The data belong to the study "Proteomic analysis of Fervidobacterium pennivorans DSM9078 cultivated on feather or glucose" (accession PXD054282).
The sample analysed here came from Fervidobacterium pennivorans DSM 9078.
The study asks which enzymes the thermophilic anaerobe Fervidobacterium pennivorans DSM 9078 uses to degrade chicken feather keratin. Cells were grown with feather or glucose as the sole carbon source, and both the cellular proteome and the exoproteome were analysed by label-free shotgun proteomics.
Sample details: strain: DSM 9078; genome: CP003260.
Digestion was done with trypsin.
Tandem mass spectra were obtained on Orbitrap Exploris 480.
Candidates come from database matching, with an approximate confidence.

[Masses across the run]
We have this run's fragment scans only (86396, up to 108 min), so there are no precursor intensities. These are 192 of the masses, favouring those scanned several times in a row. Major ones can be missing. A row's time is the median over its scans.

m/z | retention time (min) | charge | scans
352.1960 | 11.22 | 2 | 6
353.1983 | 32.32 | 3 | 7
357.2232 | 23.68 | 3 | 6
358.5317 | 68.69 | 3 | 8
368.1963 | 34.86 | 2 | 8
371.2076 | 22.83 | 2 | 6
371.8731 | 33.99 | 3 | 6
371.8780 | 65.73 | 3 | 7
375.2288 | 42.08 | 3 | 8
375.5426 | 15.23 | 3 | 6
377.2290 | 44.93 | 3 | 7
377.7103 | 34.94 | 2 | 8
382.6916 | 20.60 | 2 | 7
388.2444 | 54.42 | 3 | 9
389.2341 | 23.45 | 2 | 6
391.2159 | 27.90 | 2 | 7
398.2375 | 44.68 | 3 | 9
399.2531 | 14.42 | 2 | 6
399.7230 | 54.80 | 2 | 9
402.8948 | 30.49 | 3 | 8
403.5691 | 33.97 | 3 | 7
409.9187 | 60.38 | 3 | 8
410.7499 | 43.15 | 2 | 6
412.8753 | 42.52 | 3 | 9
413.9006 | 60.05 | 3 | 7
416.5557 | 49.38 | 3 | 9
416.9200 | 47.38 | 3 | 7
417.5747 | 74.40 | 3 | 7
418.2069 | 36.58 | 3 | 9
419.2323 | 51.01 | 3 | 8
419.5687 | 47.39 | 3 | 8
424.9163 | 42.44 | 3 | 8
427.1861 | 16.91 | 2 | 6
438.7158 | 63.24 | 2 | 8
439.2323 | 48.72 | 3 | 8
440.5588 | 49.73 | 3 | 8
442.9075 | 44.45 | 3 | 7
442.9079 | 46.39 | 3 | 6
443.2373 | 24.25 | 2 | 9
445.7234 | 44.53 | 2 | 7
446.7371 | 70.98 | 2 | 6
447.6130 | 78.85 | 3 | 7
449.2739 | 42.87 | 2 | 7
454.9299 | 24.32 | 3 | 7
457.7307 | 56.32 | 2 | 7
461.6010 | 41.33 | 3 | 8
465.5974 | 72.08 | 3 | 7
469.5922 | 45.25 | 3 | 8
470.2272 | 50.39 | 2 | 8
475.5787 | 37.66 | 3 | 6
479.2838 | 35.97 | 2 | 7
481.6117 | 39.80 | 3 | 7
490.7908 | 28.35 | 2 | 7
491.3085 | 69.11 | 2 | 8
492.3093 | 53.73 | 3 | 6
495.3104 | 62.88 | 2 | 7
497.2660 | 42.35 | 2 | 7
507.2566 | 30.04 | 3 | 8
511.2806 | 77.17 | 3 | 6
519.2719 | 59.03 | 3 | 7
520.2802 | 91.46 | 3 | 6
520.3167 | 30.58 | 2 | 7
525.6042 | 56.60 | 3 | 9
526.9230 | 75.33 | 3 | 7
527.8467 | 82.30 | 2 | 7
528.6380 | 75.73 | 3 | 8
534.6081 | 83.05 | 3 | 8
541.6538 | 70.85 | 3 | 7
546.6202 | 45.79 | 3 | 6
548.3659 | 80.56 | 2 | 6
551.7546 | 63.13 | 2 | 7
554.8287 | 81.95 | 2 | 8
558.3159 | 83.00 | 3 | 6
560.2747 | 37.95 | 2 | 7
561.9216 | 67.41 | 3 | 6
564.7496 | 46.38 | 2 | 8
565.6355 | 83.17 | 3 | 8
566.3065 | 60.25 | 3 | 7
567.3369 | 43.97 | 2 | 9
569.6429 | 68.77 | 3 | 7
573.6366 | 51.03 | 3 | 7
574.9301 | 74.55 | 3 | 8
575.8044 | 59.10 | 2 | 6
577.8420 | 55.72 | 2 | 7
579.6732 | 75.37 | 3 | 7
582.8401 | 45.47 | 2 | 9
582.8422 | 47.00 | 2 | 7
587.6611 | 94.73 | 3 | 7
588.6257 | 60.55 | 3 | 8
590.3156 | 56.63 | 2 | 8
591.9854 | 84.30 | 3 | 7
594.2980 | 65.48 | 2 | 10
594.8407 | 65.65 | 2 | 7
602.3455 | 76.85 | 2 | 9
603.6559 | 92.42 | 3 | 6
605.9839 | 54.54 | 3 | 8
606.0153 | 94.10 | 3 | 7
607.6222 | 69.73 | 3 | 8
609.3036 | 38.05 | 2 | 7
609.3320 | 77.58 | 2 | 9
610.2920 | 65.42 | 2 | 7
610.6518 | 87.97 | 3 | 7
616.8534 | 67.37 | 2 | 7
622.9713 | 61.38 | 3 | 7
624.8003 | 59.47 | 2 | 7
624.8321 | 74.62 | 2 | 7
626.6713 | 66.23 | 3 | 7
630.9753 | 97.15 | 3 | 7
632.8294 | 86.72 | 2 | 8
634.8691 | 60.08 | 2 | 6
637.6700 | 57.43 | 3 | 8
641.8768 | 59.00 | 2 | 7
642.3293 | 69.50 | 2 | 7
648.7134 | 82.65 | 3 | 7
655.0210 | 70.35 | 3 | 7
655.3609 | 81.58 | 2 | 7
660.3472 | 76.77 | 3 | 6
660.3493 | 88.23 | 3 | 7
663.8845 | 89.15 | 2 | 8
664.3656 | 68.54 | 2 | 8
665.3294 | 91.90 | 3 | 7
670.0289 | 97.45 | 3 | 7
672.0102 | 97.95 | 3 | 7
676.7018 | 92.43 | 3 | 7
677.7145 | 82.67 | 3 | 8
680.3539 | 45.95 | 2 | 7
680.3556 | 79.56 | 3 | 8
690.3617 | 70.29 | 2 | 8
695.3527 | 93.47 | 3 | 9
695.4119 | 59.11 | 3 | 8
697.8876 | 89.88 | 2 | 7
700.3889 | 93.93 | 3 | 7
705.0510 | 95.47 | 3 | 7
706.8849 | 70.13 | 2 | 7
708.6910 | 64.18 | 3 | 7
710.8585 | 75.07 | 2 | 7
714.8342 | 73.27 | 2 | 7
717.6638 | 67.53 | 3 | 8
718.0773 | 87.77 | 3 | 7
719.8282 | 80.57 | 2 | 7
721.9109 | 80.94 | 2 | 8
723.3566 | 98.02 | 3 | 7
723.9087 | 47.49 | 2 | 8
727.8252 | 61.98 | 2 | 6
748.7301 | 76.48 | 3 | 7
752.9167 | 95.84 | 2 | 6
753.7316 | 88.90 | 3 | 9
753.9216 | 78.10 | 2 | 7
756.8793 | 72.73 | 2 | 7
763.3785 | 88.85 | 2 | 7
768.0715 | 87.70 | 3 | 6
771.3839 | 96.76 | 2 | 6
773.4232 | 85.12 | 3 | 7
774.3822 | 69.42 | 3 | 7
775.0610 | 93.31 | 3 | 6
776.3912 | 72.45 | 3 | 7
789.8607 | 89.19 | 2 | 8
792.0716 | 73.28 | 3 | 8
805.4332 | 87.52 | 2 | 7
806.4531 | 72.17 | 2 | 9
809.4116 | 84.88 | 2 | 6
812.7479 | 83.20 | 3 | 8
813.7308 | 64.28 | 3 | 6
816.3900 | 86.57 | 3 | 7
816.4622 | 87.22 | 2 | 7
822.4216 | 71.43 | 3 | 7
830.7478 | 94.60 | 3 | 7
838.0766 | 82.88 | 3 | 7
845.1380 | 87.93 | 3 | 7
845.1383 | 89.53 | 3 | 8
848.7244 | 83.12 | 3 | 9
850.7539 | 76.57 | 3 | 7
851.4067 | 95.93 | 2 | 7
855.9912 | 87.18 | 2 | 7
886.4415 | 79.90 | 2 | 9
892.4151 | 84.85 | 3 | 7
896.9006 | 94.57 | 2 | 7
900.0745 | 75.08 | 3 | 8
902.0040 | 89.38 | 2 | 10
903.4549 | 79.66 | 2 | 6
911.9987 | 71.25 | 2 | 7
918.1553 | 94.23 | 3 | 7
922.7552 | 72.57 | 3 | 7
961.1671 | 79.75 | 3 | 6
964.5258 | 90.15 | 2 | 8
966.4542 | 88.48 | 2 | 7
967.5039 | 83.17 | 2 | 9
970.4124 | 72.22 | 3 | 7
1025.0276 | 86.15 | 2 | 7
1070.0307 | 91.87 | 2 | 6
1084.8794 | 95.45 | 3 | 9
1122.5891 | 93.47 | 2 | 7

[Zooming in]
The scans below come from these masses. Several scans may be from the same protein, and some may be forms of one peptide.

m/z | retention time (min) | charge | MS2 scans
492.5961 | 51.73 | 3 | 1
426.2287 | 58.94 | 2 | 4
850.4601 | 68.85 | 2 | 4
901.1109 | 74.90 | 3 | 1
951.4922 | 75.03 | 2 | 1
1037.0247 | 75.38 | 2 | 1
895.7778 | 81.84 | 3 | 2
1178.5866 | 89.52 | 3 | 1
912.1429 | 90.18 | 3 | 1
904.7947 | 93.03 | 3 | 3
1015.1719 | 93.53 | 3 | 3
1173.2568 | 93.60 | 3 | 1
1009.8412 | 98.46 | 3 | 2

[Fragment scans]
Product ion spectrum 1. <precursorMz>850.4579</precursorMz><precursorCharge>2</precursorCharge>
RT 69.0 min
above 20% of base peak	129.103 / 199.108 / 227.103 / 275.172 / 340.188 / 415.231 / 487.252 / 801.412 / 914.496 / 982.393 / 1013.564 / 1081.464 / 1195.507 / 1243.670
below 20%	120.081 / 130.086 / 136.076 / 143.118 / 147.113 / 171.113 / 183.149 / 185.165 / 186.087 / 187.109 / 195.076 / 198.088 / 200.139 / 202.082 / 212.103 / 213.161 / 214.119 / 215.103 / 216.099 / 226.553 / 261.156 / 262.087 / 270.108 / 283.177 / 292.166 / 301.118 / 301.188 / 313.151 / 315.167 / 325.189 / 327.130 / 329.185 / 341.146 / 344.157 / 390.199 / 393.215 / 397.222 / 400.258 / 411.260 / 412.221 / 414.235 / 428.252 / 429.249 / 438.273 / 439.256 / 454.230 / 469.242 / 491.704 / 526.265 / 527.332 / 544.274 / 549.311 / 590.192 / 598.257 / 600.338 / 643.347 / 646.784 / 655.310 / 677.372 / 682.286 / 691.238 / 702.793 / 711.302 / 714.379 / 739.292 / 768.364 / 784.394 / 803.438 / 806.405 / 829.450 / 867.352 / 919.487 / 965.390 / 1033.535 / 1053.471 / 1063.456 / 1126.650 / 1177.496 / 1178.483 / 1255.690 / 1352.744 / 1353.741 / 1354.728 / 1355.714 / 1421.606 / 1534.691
Peaks accounted for:
y4	415.231
y11	1243.670
y1-H2O	129.103
a4	301.188
b3-H2O	198.088
y1	147.113
y7	806.405
y5	544.274
y5-H2O	526.265
y9	1033.535
b4	329.185
y6	643.347
b3	216.099
y2	261.156
Imm-Y	136.076
y4-H2O	397.222
y1-NH3	130.086
y8	919.487
Candidate: GTGIQPINLYVEPGNK 90%
Source protein: Zn-dependent protease-like protein (Ferpe_1908, H9UEL4)

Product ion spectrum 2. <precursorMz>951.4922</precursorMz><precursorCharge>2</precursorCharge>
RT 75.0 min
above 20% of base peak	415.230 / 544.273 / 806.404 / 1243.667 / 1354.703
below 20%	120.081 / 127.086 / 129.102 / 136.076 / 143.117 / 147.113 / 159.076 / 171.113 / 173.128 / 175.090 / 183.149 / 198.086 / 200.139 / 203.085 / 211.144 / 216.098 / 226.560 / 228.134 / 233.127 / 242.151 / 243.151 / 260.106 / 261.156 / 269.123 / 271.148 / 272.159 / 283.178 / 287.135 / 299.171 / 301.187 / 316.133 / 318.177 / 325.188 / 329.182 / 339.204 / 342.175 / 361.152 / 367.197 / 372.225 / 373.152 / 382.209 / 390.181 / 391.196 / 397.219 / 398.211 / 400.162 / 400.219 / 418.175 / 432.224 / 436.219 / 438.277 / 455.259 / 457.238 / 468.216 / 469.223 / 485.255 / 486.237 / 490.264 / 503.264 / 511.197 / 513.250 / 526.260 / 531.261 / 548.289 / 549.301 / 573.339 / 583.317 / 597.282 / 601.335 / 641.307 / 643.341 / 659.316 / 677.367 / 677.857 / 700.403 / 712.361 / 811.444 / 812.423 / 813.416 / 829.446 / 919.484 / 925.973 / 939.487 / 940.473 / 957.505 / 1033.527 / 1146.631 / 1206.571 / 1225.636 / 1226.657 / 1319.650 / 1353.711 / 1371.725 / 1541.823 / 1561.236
Relative to scan 1, the neutral mass is about 202.07 Da heavier. Recurring here: scan 1's y2, y4, y5, y6, y7, y8, y9 and y11. Shifted by that mass: that scan's b3 to 418.175 (b5 here), b4 to 531.261 (b6 here).
Peaks accounted for:
y4	415.230
y11	1243.667
y5	544.273
y12-NH3	1354.703
y7	806.404
y5-H2O	526.260
y9	1033.527
b6-H2O	513.250
a6	503.264
y6	643.341
y1-H2O	129.102
a2	175.090
y12	1371.725
PINLY internal	601.335
b6	531.261
b2	203.085
b5	418.175
b5-H2O	400.162
b7-H2O	641.307
PIN internal	325.188
PGN internal	269.123
y8	919.484
PINLYV internal	700.403
Imm-Y	136.076
b7	659.316
GI-CO internal	143.117
TGIQ internal	400.219
GTGI internal	329.182
y4-H2O	397.219
y12-H2O	1353.711
b3	260.106
y2	261.156
IN internal	228.134
y12-H2O^2	677.367
b4	361.152
y14	1541.823
GTG-H2O internal	198.086
NLY internal	391.196
IQ internal	242.151
y12-NH3^2	677.857
y3	318.177
GIQ internal	299.171
IQP internal	339.204
PI-CO internal	183.149
y1	147.113
GT internal	159.076
IN-CO internal	200.139
GI internal	171.113
GTG internal	216.098
a5	390.181
TGI internal	272.159
NLYV internal	490.264
PI internal	211.144
Candidate: AMGTGIQPINLYVEPGNK 99%
Source protein: Zn-dependent protease-like protein (Ferpe_1908, H9UEL4)

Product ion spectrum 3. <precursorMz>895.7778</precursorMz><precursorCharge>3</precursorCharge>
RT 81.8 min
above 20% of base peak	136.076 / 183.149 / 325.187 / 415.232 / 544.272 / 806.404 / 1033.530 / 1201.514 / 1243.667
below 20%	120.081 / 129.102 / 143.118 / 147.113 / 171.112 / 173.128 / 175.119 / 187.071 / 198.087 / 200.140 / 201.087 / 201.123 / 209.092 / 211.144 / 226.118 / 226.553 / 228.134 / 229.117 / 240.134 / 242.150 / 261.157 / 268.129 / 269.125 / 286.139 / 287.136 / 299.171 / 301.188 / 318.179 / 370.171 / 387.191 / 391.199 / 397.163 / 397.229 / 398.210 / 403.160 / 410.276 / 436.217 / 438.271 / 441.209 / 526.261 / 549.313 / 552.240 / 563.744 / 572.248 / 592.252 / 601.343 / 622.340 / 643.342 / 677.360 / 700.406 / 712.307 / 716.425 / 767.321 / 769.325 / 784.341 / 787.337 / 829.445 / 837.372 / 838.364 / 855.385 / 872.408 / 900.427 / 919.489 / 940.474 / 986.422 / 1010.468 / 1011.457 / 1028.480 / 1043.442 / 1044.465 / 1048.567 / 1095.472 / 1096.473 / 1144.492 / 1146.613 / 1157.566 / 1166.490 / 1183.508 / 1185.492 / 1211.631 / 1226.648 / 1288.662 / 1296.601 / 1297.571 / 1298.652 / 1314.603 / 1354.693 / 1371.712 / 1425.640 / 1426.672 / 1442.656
Compared with scan 2, the neutral mass is about 783.34 Da heavier. Recurring here: that scan's y4, y5, y6, y7, y8, y9, y11 and y12. Moved by the same mass: that scan's b2 to 986.422 (b10 here), b3 to 1043.442 (b11 here), b4 to 1144.492 (b12 here), b5 to 1201.514 (b13 here), b6 to 1314.603 (b14 here).
Peaks accounted for:
y4	415.232
y11	1243.667
y9	1033.530
PI-CO internal	183.149
y7	806.404
Imm-Y	136.076
PIN internal	325.187
b13	1201.514
y5	544.272
y6	643.342
y5-H2O	526.261
y1-H2O	129.102
b9	855.385
y8	919.489
PINL internal	438.271
GI-CO internal	143.118
PI internal	211.144
b10	986.422
b15	1442.656
b3	286.139
b2	187.071
b9-H2O	837.372
b13-H2O	1183.508
y11^2	622.340
y12-H2O^2	677.360
b9-NH3	838.364
b14	1314.603
PTGNA internal	441.209
VE-CO internal	201.123
GI internal	171.112
y12-NH3	1354.693
b3-H2O	268.129
PINLYV internal	700.406
y1	147.113
PTGN internal	370.171
y10	1146.613
IN internal	228.134
VE internal	229.117
PTGNAM internal	572.248
NLY internal	391.199
y11-NH3	1226.648
PGN internal	269.125
y12	1371.712
IN-CO internal	200.140
b12	1144.492
y2	261.157
QP internal	226.118
IQ internal	242.150
b11	1043.442
b15-NH3	1425.640
b14-NH3	1297.571
b8-NH3	767.321
GIQ internal	299.171
y3	318.179
b8	784.341
Candidate: EGVEPTGNAMGTGIQPINLYVEPGNK 99%
Source protein: Zn-dependent protease-like protein (Ferpe_1908, H9UEL4)

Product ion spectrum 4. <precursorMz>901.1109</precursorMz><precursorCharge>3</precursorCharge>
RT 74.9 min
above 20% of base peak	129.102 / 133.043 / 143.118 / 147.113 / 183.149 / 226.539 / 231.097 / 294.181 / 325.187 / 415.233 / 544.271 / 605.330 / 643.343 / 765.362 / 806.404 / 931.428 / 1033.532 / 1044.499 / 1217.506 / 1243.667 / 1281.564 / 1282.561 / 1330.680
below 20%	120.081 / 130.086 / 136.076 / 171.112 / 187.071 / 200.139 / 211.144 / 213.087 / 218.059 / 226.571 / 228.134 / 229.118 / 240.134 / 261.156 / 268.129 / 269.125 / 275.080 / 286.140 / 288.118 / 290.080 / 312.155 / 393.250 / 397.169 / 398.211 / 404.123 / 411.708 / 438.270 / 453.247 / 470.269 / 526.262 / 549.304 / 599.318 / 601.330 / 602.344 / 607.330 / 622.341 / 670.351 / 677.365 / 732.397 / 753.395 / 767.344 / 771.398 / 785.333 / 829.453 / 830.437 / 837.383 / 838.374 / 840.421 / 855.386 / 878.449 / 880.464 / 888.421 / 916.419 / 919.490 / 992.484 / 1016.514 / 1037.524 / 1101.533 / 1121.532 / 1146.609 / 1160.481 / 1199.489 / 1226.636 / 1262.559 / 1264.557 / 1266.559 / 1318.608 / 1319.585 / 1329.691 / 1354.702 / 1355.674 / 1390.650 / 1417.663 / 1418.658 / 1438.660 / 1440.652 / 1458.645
Compared with scan 3, this peptide measures about 16.00 Da heavier. Recurring here: that scan's y5, y6, y7, y8, y9, y10, y11 and y11^2. Moved by the same mass: that scan's b12 to 1160.481, b13 to 1217.506, b15 to 1458.645.
Peaks accounted for:
y4	415.233
y11	1243.667
y1-H2O	129.102
y9	1033.532
y7	806.404
PIN internal	325.187
y1	147.113
b13	1217.506
y6	643.343
y5	544.271
y19^2	1016.514
y8	919.490
b3	286.140
Imm-Y	136.076
PINL internal	438.270
b2	187.071
y5-H2O	526.262
b15	1458.645
b3-H2O	268.129
y1-NH3	130.086
y11^2	622.341
y12-NH3	1354.702
y12-H2O^2	677.365
b9	855.386
y2	261.156
QPIN internal	453.247
b4-H2O	397.169
b13-H2O	1199.489
PINLY internal	601.330
PGN internal	269.125
y10	1146.609
b15-H2O	1440.652
b12	1160.481
b9-H2O	837.383
y11-NH3	1226.636
Candidate: EGVEPTGNAM(ox)GTGIQPINLYVEPGNK 99%
Source protein: Zn-dependent protease-like protein (Ferpe_1908, H9UEL4)
Likely also present: VRVDEATC(cam)IGC(cam)GVC(cam)ENLC(cam)PDVFK (3+, m/z 900.07): y2 294.181, y3 393.250, b4 470.269, b5 599.318, y5 605.330, b6 670.351, y6 765.362, b7 771.398, y7 878.449, b8 931.428, y8 992.484, b10 1101.533, y9 1121.532, y10 1281.564, b13 1417.663

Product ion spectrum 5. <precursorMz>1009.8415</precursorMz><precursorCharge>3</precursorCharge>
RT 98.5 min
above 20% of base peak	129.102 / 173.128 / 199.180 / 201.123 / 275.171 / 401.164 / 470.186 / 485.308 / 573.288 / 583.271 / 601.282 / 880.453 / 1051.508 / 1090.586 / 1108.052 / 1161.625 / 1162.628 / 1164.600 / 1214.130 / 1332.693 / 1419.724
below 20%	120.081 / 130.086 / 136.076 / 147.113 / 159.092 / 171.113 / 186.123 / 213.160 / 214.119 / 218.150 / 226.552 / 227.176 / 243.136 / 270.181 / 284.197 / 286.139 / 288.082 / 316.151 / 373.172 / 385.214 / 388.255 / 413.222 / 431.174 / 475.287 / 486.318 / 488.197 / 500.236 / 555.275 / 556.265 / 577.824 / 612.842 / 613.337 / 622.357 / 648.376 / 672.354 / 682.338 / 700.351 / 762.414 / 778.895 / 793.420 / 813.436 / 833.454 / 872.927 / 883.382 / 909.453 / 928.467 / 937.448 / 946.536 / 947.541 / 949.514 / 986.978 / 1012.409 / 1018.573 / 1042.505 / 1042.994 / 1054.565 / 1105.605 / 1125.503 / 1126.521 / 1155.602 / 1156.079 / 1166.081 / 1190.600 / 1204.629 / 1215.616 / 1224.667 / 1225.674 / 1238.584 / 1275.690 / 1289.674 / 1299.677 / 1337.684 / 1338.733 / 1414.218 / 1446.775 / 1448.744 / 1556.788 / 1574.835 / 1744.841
Peaks accounted for:
a2	173.128
y11	1090.586
y9	880.453
b2	201.123
y22^2	1108.052
b5-H2O	470.186
y24^2	1214.130
b6-H2O	583.271
y3	275.171
y15	1419.724
b6	601.282
y1-H2O	129.102
a6	573.288
y21^2	1051.508
LDDG internal	401.164
y14	1332.693
y12	1204.629
DDG internal	288.082
y8	793.420
b7	700.351
y16	1556.788
DGL internal	286.139
y1	147.113
y4	388.255
b5	488.197
y5	475.287
y2	218.150
b7-H2O	682.338
y20^2	986.978
y18^2	872.927
y16^2	778.895
b3	316.151
Imm-F	120.081
y19^2	937.448
IE internal	243.136
y18	1744.841
y6	622.357
LV internal	213.160
b4	431.174
y21-H2O^2	1042.505
y23-NH3^2	1156.079
b8	813.436
GLV internal	270.181
y21-NH3^2	1042.994
y1-NH3	130.086
a7	672.354
GL internal	171.113
Candidate: SLDDGLVIIEVEGMHSGANPISGNFSLGAK 99%
Source protein: Zn-dependent protease-like protein (Ferpe_1908, H9UEL4)
Likely also present: IIGVNKEWNVAIIGAGNLGSALANYPGLAK (3+, m/z 1008.56): b2 227.176, b3 284.197, y5 485.308, y6 648.376, y7 762.414, y8 833.454, y9 946.536, b9 1054.565, y12 1161.625, b11 1224.667

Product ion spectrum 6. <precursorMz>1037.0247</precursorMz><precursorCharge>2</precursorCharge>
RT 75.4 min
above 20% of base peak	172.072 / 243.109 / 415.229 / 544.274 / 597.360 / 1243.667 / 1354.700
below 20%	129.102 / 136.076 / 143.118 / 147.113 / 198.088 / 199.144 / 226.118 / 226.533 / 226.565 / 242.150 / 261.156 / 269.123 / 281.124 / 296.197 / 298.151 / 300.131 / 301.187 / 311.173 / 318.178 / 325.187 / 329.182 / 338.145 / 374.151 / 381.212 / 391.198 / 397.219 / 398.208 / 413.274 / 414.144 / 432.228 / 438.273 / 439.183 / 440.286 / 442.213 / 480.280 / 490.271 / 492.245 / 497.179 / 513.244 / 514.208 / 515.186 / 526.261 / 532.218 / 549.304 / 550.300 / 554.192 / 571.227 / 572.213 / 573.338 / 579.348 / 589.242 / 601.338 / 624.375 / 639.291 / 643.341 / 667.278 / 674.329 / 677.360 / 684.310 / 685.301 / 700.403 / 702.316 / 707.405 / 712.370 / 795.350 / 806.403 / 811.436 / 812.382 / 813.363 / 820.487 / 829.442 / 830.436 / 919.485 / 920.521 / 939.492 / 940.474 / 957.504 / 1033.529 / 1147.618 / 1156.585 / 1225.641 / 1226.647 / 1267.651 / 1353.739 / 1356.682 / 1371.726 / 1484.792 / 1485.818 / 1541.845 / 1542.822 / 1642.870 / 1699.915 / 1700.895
Relative to scan 2, the neutral mass is about 171.06 Da heavier. Recurring here: scan 2's y5, y6, y7, y8, y9, y11, y12 and y14. Moved by the same mass: that scan's b2 to 374.151 (b4 here), b4 to 532.218 (b6 here), b5 to 589.242 (b7 here), b6 to 702.316 (b8 here).
Peaks accounted for:
y4	415.229
y11	1243.667
b3	243.109
y12-NH3	1354.700
y5	544.274
b2	172.072
y5-H2O	526.261
y7	806.403
y12	1371.726
y9	1033.529
y6	643.341
y14	1541.845
b8-H2O	684.310
IQ internal	242.150
b8-NH3	685.301
y1-H2O	129.102
b9-H2O	812.382
y8	919.485
PINL internal	438.273
y16	1699.915
PINLY internal	601.338
PIN internal	325.187
PINLYV internal	700.403
b7-NH3	572.213
b7-H2O	571.227
y4-H2O	397.219
b8	702.316
b9-NH3	813.363
y2	261.156
y4-NH3	398.208
y11-NH3	1226.647
y3	318.178
PGN internal	269.123
y13	1484.792
b6-NH3	515.186
b6	532.218
y12-H2O^2	677.360
b5-NH3	414.144
b4	374.151
Imm-Y	136.076
GTGI internal	329.182
b6-H2O	514.208
y11-H2O	1225.641
QP internal	226.118
NLY internal	391.198
a8	674.329
y1	147.113
b13	1267.651
b7	589.242
y15	1642.870
Candidate: GNAMGTGIQPINLYVEPGNK 99%
Source protein: Zn-dependent protease-like protein (Ferpe_1908, H9UEL4)

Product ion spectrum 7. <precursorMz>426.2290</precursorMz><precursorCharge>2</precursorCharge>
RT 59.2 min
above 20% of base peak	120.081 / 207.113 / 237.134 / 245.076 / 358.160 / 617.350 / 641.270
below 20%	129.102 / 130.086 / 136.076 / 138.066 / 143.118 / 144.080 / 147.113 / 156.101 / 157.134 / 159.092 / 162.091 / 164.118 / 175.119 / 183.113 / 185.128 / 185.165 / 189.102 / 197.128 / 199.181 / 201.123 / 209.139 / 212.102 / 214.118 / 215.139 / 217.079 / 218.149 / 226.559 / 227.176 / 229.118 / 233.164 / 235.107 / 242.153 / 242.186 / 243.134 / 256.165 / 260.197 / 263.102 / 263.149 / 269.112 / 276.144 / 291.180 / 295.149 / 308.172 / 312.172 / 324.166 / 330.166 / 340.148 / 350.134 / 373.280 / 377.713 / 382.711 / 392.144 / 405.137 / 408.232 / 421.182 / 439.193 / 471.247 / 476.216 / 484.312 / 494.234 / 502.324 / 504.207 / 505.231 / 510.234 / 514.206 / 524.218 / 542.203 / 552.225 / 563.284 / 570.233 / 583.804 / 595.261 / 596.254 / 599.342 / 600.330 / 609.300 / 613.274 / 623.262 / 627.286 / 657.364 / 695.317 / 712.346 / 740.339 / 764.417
Peaks accounted for:
a2	207.113
Imm-F	120.081
y5	617.350
DE internal	245.076
DEL internal	358.160
y1	147.113
y1-H2O	129.102
y2	260.197
y1-NH3	130.086
b2	235.107
y4	502.324
y3	373.280
y6	764.417
FDE internal	392.144
LL-CO internal	199.181
FD internal	263.102
y2-H2O	242.186
EL internal	243.134
EL-CO internal	215.139
y4-H2O	484.312
FDEL internal	505.231
LL internal	227.176
b3	350.134
DELL internal	471.247
DEL-H2O internal	340.148
y6^2	382.711
y5-H2O	599.342
Candidate: SFDELLK 99%
Source protein: Zn-dependent protease-like protein (Ferpe_1908, H9UEL4)

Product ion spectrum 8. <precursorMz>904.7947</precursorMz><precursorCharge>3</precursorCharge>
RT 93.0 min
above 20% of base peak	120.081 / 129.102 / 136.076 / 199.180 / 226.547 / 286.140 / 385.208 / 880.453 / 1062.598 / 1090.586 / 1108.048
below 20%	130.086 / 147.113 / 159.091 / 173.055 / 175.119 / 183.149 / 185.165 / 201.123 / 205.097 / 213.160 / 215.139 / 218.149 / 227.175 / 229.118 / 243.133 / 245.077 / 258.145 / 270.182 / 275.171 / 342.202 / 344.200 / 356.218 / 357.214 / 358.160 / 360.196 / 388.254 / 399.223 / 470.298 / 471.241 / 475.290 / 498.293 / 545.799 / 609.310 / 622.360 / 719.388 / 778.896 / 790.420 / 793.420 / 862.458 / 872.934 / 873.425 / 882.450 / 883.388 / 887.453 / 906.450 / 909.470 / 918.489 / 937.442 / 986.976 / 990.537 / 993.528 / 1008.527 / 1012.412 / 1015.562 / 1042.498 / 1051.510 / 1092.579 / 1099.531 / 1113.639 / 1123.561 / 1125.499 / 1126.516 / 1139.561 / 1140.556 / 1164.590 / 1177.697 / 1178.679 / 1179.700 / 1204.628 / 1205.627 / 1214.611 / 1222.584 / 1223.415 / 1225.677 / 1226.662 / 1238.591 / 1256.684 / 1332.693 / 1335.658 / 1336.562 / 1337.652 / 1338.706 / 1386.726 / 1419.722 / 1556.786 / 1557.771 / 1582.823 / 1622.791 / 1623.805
Against scan 5, the neutral mass is about 315.14 Da lighter. Recurring here: that scan's y15, y16, y16^2, y18^2, y19^2, y20^2, y21^2 and y22^2. Moved by the same mass: that scan's b5 to 173.055 (b2 here), b6 to 286.140 (b3 here), b7 to 385.208 (b4 here), b8 to 498.293 (b5 here).
Peaks accounted for:
b3	286.140
b4	385.208
Imm-F	120.081
y9	880.453
y11	1090.586
y1-H2O	129.102
y22^2	1108.048
II-CO internal	199.180
LV internal	213.160
a3	258.145
y23^2	1164.590
b5	498.293
y8	793.420
LV-CO internal	185.165
y15	1419.722
y21^2	1051.510
y3	275.171
II internal	227.175
y16^2	778.896
EVE internal	358.160
y1	147.113
y14	1332.693
a4	357.214
y20^2	986.976
IEV internal	342.202
y5	475.290
y24-NH3^2	1205.627
y12	1204.628
y21-H2O^2	1042.498
y1-NH3	130.086
y18^2	872.934
EV internal	229.118
y16	1556.786
y4	388.254
IIE internal	356.218
y22-NH3^2	1099.531
b2	173.055
y19^2	937.442
IE internal	243.133
y6	622.360
y11^2	545.799
IE-CO internal	215.139
y10	993.528
b16 13C	1623.805
y7-NH3^2	360.196
y2-NH3	201.123
GLV internal	270.182
b16	1622.791
a5	470.298
y2	218.149
Candidate: DGLVIIEVEGMHSGANPISGNFSLGAK 99%
Source protein: Zn-dependent protease-like protein (Ferpe_1908, H9UEL4)

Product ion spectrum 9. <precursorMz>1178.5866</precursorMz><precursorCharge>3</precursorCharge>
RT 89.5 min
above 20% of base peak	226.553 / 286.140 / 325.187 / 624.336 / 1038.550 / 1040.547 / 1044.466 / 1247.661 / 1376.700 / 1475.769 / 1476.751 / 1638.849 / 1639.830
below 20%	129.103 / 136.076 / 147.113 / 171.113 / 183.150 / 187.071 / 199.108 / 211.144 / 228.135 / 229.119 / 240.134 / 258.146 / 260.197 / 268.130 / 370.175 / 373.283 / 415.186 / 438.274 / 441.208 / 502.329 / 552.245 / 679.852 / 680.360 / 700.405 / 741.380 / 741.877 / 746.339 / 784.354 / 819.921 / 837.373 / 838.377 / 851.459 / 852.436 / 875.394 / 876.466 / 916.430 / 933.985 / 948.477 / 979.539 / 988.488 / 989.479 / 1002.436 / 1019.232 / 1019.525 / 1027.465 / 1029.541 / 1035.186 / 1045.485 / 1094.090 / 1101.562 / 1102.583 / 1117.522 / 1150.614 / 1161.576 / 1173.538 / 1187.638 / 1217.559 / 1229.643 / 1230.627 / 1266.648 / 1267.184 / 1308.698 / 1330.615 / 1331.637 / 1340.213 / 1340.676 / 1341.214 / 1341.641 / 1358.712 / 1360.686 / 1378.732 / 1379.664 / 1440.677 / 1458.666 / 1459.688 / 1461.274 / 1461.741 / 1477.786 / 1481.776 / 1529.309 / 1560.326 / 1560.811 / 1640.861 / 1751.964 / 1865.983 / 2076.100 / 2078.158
Relative to scan 4, the neutral mass is about 832.43 Da heavier. Recurring here: scan 4's b2, b3, b15 and y1. Shifted by that mass: scan 4's y4 to 1247.661 (y11 here), y5 to 1376.700 (y12 here), y6 to 1475.769 (y13 here), y7 to 1638.849 (y14 here), y9 to 1865.983 (y16 here).
Peaks accounted for:
y11	1247.661
y12	1376.700
PIN internal	325.187
y11^2	624.336
y18^2	1038.550
y13	1475.769
b3	286.140
y14	1638.849
b15	1458.666
b2	187.071
y1	147.113
y19^2	1102.583
y19-NH3^2	1094.090
y7	851.459
y4	502.329
b3-H2O	268.130
PTGN internal	370.175
y1-H2O	129.103
y12-H2O	1358.712
PINL internal	438.274
b4	415.186
PI-CO internal	183.150
Imm-Y	136.076
y14^2	819.921
b14	1330.615
y10	1150.614
b10	1002.436
y18	2076.100
y21^2	1187.638
PT internal	199.108
y12-H2O^2 13C	680.360
y16	1865.983
y8	979.539
y11-NH3	1230.627
PINLYV internal	700.405
y23^2	1266.648
IN internal	228.135
b9-H2O	837.373
y2	260.197
VE internal	229.119
y24^2	1340.213
y11-H2O	1229.643
y3	373.283
y15^2	876.466
y18-H2O^2	1029.541
b8	784.354
y12-H2O^2	679.852
PI internal	211.144
PTGNA internal	441.208
GI internal	171.113
a3	258.146
Candidate: EGVEPTGNAM(ox)GTGIQPINLYVEPGNKSFDELLK 99%
Source protein: Zn-dependent protease-like protein (Ferpe_1908, H9UEL4)

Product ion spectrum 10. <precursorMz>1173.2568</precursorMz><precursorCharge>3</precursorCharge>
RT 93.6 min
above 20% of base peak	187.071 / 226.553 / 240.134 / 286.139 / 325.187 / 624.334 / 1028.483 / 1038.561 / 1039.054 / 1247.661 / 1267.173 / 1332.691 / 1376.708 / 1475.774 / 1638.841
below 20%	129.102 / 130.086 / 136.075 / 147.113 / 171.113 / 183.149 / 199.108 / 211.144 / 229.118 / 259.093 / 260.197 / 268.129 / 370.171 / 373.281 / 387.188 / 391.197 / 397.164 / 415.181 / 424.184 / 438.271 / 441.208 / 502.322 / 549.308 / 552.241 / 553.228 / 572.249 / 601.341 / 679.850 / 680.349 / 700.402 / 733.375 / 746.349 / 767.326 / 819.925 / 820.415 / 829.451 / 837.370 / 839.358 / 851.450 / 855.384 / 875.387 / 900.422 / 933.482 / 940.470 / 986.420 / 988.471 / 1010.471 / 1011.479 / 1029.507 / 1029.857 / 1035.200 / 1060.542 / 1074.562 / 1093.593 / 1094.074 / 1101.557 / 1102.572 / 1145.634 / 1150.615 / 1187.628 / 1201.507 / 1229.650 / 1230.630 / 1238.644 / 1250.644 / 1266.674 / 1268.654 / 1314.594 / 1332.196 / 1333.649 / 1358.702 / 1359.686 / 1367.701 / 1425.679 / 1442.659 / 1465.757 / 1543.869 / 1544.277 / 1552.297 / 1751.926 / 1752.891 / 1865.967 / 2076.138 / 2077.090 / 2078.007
Relative to scan 9, the neutral mass is about 15.99 Da lighter. Recurring here: scan 9's y14, y14^2, y16, y18, y18^2, y19^2, y21^2 and y23^2. Moved by the same mass, divided by the ion's charge: scan 9's b15 to 1442.659, y24^2 to 1332.196.
Peaks accounted for:
y11	1247.661
y12	1376.708
y11^2	624.334
y18^2 13C	1039.054
y23^2 13C	1267.173
y13	1475.774
PIN internal	325.187
y14	1638.841
b2	187.071
b3	286.139
y18^2	1038.561
y24^2 13C	1332.691
PTGNA internal	441.208
y19^2	1102.572
PTGN internal	370.171
y23^2	1266.674
y19-NH3^2	1094.074
y4	502.322
y18	2076.138
b15	1442.659
b9-H2O	837.370
b4	415.181
y1	147.113
y12-NH3	1359.686
y12-H2O	1358.702
PINL internal	438.271
y7	851.450
y1-H2O	129.102
PI-CO internal	183.149
y2	260.197
b3-H2O	268.129
y29^2	1552.297
VE internal	229.118
y16	1865.967
y21^2	1187.628
y24^2	1332.196
GI internal	171.113
PTGNAM internal	572.249
b9	855.384
b10	986.420
b8-NH3	767.326
y9	1093.593
y14^2	819.925
y12-NH3^2	680.349
y16^2	933.482
Imm-Y	136.075
PT internal	199.108
y10	1150.615
y11-NH3	1230.630
b14	1314.594
y1-NH3	130.086
y25^2	1367.701
a4	387.188
y15	1751.926
y3	373.281
b13	1201.507
y12-H2O^2	679.850
NLY internal	391.197
PINLYV internal	700.402
y11-H2O	1229.650
PI internal	211.144
Candidate: EGVEPTGNAMGTGIQPINLYVEPGNKSFDELLK 99%
Source protein: Zn-dependent protease-like protein (Ferpe_1908, H9UEL4)

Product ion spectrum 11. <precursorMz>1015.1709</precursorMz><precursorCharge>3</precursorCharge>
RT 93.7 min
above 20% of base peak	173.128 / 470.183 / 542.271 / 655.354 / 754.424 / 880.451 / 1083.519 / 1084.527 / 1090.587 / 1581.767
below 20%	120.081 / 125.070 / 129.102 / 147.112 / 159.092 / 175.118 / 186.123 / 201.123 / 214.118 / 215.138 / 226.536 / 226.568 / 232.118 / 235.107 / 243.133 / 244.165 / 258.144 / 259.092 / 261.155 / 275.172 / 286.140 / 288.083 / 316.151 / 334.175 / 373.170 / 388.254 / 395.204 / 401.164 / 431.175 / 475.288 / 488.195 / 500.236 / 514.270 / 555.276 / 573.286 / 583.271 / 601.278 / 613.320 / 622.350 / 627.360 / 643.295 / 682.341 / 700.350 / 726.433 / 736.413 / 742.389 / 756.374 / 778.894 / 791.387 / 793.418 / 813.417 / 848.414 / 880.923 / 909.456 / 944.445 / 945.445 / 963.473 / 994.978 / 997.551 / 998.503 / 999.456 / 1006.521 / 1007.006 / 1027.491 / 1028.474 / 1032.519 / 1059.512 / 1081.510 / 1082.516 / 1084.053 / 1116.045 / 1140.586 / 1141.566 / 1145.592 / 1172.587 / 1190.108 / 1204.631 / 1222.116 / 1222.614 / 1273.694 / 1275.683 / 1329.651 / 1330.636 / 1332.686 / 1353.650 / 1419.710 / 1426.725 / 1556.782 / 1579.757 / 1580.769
Against scan 5, the neutral mass is about 15.99 Da heavier. Shared peaks include scan 5's y8, y9, y11, y12, y14, y15, y16 and y16^2. Shifted by that mass, divided by the ion's charge: scan 5's y18^2 to 880.923, y19^2 to 945.445, y20^2 to 994.978, y21^2 to 1059.512, y22^2 to 1116.045.
Peaks accounted for:
a2	173.128
y11	1090.587
y9	880.451
b5-H2O	470.183
b2	201.123
y23^2	1172.587
b6-H2O	583.271
b21^2	1082.516
y24^2 13C	1222.614
y1-H2O	129.102
y23-CH4SO^2	1140.586
y22^2	1116.045
y14	1332.686
y3	275.172
b7-H2O	682.341
b6	601.278
a6	573.286
y15	1419.710
LDDG internal	401.164
y8	793.418
b7	700.350
y19^2	945.445
y12	1204.631
y24^2	1222.116
DDG internal	288.083
b5	488.195
y1	147.112
y5	475.288
DGL internal	286.140
y20^2	994.978
y4	388.254
Imm-F	120.081
y21^2	1059.512
b3	316.151
y16	1556.782
y18^2	880.923
y13	1275.683
b4	431.175
y16^2	778.894
y6	622.350
y3-NH3	258.144
Candidate: SLDDGLVIIEVEGM(ox)HSGANPISGNFSLGAK 99%
Source protein: Zn-dependent protease-like protein (Ferpe_1908, H9UEL4)

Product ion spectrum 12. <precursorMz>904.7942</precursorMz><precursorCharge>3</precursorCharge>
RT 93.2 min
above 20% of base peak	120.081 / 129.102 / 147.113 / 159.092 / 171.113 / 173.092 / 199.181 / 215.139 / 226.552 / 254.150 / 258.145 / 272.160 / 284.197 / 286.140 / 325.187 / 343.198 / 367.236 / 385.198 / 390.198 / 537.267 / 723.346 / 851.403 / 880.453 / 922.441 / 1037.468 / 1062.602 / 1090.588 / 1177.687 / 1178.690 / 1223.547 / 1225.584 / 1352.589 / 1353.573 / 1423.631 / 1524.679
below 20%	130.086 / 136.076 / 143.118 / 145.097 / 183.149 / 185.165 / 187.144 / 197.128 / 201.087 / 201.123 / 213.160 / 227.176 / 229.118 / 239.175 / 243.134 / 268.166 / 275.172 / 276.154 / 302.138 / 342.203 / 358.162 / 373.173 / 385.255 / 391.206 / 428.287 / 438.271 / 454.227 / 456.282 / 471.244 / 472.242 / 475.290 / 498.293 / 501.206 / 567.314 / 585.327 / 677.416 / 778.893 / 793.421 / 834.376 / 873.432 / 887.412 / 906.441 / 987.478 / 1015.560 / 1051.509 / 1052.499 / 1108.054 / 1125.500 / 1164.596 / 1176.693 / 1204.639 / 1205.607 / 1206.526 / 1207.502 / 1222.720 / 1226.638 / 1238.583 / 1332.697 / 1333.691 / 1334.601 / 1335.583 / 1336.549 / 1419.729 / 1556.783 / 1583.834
The same precursor as scan 8 and at about the same time. Shared peaks include that scan's y12, y14, y15, y16, y16^2, y21^2, y22^2 and y23^2.
Peaks accounted for:
b3	286.140
NPI internal	325.187
Imm-F	120.081
y9	880.453
y11	1090.588
y1-H2O	129.102
y1	147.113
a3	258.145
y22^2	1108.054
EVE internal	358.162
y15	1419.729
y23^2	1164.596
IEVE internal	471.244
y3	275.172
b5	498.293
y8	793.421
y21^2	1051.509
y1-NH3	130.086
y5	475.290
y16^2	778.893
IEV internal	342.203
y12	1204.639
y14 13C	1333.691
y24-NH3^2	1205.607
y2-NH3	201.123
y14	1332.697
y16	1556.783
Candidate: DGLVIIEVEGMHSGANPISGNFSLGAK 99%
Source protein: Zn-dependent protease-like protein (Ferpe_1908, H9UEL4)

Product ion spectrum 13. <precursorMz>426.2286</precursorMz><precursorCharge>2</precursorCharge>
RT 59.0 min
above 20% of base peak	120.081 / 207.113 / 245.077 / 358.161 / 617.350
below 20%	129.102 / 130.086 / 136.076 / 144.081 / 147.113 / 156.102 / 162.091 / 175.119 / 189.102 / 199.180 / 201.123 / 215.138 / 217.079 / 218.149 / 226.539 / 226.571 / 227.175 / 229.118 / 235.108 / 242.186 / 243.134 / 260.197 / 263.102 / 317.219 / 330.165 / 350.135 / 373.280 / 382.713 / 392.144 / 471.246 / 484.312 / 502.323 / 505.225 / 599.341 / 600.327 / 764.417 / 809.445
Same precursor as scan 7 and at about the same time. Recurring here: that scan's b3, y1, y2, y3, y4, y5, y6 and y6^2.
Peaks accounted for:
a2	207.113
y5	617.350
Imm-F	120.081
DE internal	245.077
DEL internal	358.161
y1-H2O	129.102
y1	147.113
y2	260.197
b2	235.108
y1-NH3	130.086
y6	764.417
y3	373.280
y4	502.323
FDE internal	392.144
FD internal	263.102
y2-H2O	242.186
EL internal	243.134
y4-H2O	484.312
y6^2	382.713
DELL internal	471.246
LL-CO internal	199.180
b3	350.135
y5-NH3	600.327
y5-H2O	599.341
LL internal	227.175
EL-CO internal	215.138
Candidate: SFDELLK 99%
Source protein: Zn-dependent protease-like protein (Ferpe_1908, H9UEL4)

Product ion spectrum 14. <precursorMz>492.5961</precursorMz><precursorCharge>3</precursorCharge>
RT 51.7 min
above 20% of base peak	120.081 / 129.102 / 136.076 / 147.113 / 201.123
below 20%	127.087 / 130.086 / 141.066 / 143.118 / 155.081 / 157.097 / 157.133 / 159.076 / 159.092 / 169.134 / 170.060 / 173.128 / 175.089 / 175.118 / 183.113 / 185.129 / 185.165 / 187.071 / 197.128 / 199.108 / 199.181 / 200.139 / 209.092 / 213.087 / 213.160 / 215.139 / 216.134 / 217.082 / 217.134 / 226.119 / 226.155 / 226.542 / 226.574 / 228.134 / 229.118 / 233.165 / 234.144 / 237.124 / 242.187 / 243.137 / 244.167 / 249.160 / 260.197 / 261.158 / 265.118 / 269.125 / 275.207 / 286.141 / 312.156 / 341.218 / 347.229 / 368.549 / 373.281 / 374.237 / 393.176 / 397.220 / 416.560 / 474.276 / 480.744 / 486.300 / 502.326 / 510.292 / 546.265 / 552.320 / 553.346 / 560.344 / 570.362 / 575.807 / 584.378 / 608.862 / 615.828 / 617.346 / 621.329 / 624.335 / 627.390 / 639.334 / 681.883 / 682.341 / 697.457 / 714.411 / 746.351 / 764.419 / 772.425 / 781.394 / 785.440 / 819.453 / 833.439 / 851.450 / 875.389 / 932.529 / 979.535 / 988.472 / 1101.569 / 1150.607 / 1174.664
Compared with scan 7, this peptide measures about 624.32 Da heavier. Recurring here: that scan's y1, y2, y3, y4, y5 and y6.
Peaks accounted for:
y1-H2O	129.102
a2	201.123
Imm-F	120.081
y1	147.113
y11^2	624.335
b2	229.118
y1-NH3	130.086
y7	851.450
y2	260.197
y11^3	416.560
PGN internal	269.125
y6	764.419
y10^2	575.807
y5	617.346
y4	502.326
y10	1150.607
y8	979.535
PGNK internal	397.220
y11-NH3^2	615.828
y2-H2O	242.187
y3	373.281
y7-H2O	833.439
Candidate: VEPGNKSFDELLK 99%
Source protein: Zn-dependent protease-like protein (Ferpe_1908, H9UEL4)

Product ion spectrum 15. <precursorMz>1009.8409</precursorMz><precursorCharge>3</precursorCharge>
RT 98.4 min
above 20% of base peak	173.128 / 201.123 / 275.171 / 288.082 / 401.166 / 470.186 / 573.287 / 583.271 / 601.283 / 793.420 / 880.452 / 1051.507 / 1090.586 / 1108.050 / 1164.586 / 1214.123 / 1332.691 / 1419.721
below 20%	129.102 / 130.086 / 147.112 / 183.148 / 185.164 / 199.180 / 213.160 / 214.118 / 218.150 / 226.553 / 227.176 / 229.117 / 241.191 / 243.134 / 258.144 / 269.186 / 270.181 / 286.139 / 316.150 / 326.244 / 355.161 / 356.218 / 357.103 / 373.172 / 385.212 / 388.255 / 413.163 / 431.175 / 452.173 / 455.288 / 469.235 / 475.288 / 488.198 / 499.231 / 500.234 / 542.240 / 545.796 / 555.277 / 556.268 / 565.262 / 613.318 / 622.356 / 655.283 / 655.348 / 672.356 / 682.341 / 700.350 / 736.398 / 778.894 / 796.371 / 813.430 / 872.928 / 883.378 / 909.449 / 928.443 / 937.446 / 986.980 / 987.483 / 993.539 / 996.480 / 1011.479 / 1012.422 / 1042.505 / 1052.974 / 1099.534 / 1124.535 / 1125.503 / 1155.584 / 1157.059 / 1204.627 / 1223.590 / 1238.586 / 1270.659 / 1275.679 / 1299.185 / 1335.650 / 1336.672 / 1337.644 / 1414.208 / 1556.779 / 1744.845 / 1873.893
Same precursor as scan 5 and at about the same time. The peaks in common include that scan's y16^2, y18, y18^2, y19^2, y20^2, y21^2, y22^2 and y24^2.
Peaks accounted for:
a2	173.128
y11	1090.586
y23^2	1164.586
y9	880.452
b2	201.123
b5-H2O	470.186
y22^2	1108.050
y24^2	1214.123
b6-H2O	583.271
y3	275.171
y15	1419.721
b6	601.283
y21^2	1051.507
y14	1332.691
DDG internal	288.082
LDDG internal	401.166
a6	573.287
y8	793.420
DGL internal	286.139
y16	1556.779
y12	1204.627
y20^2 13C	987.483
b7	700.350
b7-H2O	682.341
y5	475.288
y16^2	778.894
b5	488.198
b3	316.150
y20^2	986.980
y4	388.255
y18^2	872.928
y1	147.112
y19^2	937.446
y6	622.356
b4	431.175
y1-H2O	129.102
y18	1744.845
y22-NH3^2	1099.534
LV internal	213.160
IE internal	243.134
y21-H2O^2	1042.505
y23-H2O^2	1155.584
y2	218.150
y28^2	1414.208
IIE internal	356.218
GLV internal	270.181
y3-NH3	258.144
y19-H2O^2	928.443
II internal	227.176
y13	1275.679
y25^2	1270.659
y19	1873.893
a7	672.356
b8	813.430
VIIE internal	455.288
b4-H2O	413.163
II-CO internal	199.180
LV-CO internal	185.164
LD internal	229.117
y7	736.398
y10	993.539
y1-NH3	130.086
y11^2	545.796
LVI internal	326.244
Candidate: SLDDGLVIIEVEGMHSGANPISGNFSLGAK 99%
Source protein: Zn-dependent protease-like protein (Ferpe_1908, H9UEL4)

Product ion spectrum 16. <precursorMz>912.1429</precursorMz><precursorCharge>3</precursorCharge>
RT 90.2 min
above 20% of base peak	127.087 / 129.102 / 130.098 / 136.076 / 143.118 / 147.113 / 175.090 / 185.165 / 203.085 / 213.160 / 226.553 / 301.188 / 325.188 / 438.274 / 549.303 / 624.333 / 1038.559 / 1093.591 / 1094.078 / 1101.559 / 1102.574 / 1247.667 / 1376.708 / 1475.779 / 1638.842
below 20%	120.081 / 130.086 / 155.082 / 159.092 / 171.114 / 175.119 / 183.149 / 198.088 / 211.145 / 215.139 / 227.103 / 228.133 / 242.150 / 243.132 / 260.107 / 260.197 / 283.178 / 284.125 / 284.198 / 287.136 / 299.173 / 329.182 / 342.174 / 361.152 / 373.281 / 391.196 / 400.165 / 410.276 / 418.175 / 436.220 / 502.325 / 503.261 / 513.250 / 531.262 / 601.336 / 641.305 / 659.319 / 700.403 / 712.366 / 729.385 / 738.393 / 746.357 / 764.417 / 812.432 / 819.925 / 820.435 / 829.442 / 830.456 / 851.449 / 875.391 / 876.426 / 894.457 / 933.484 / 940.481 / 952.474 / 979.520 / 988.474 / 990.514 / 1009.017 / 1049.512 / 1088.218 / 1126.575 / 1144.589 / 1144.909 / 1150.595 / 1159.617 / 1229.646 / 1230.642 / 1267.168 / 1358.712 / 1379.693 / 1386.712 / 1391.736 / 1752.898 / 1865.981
Against scan 10, the neutral mass is about 783.34 Da lighter. Recurring here: scan 10's y12, y13, y14, y14^2, y16, y16^2, y18^2 and y19^2. Shifted by that mass: scan 10's b10 to 203.085 (b2 here), b13 to 418.175 (b5 here), b14 to 531.262 (b6 here), b15 to 659.319 (b7 here).
Peaks accounted for:
y11	1247.667
y18^2	1038.559
a2	175.090
Imm-Y	136.076
PG-CO internal	127.087
y19-NH3^2	1094.078
y13	1475.779
y11^2	624.333
y12	1376.708
PIN internal	325.188
y1-H2O	129.102
y9	1093.591
y19^2	1102.574
b2	203.085
y1	147.113
GI-CO internal	143.118
PINL internal	438.274
y14	1638.842
Imm-F	120.081
y2	260.197
EPG internal	284.125
y7	851.449
b6-H2O	513.250
b3	260.107
IN internal	228.133
PI-CO internal	183.149
y4	502.325
GI internal	171.114
PINLY internal	601.336
b13	1358.712
y11-NH3	1230.642
y16^2	933.484
y13-H2O^2	729.385
b5-H2O	400.165
y10	1150.595
PINLYV internal	700.403
b7-H2O	641.305
b6	531.262
y1-NH3	130.086
NLY internal	391.196
PI internal	211.145
EL-CO internal	215.139
y6	764.417
GTGI internal	329.182
GIQ internal	299.173
b4	361.152
IQ internal	242.150
y11-H2O	1229.646
y14^2	819.925
y3	373.281
EP internal	227.103
y16	1865.981
PG internal	155.082
b7	659.319
EL internal	243.132
y13^2	738.393
b5	418.175
Candidate: AMGTGIQPINLYVEPGNKSFDELLK 99%
Source protein: Zn-dependent protease-like protein (Ferpe_1908, H9UEL4)

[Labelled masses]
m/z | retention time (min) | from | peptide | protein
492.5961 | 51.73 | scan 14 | VEPGNKSFDELLK | Zn-dependent protease-like protein (H9UEL4)
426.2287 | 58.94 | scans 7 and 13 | SFDELLK | Zn-dependent protease-like protein (H9UEL4)
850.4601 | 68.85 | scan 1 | GTGIQPINLYVEPGNK | Zn-dependent protease-like protein (H9UEL4)
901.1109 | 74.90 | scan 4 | EGVEPTGNAM(ox)GTGIQPINLYVEPGNK | Zn-dependent protease-like protein (H9UEL4)
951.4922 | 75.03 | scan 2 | AMGTGIQPINLYVEPGNK | Zn-dependent protease-like protein (H9UEL4)
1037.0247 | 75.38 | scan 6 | GNAMGTGIQPINLYVEPGNK | Zn-dependent protease-like protein (H9UEL4)
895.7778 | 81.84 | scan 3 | EGVEPTGNAMGTGIQPINLYVEPGNK | Zn-dependent protease-like protein (H9UEL4)
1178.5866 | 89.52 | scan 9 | EGVEPTGNAM(ox)GTGIQPINLYVEPGNKSFDELLK | Zn-dependent protease-like protein (H9UEL4)
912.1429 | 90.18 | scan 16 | AMGTGIQPINLYVEPGNKSFDELLK | Zn-dependent protease-like protein (H9UEL4)
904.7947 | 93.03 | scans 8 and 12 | DGLVIIEVEGMHSGANPISGNFSLGAK | Zn-dependent protease-like protein (H9UEL4)
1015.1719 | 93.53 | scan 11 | SLDDGLVIIEVEGM(ox)HSGANPISGNFSLGAK | Zn-dependent protease-like protein (H9UEL4)
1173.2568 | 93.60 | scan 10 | EGVEPTGNAMGTGIQPINLYVEPGNKSFDELLK | Zn-dependent protease-like protein (H9UEL4)
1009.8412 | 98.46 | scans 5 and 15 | SLDDGLVIIEVEGMHSGANPISGNFSLGAK | Zn-dependent protease-like protein (H9UEL4)

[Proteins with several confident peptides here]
- Scans 1, 2, 3, 4, 5, 6, 7, 8, 9, 10, 11, 12, 13, 14, 15 and 16: 10 peptides of Zn-dependent protease-like protein (Ferpe_1908, H9UEL4). These scans cover residues 315-377 of its 435 residues.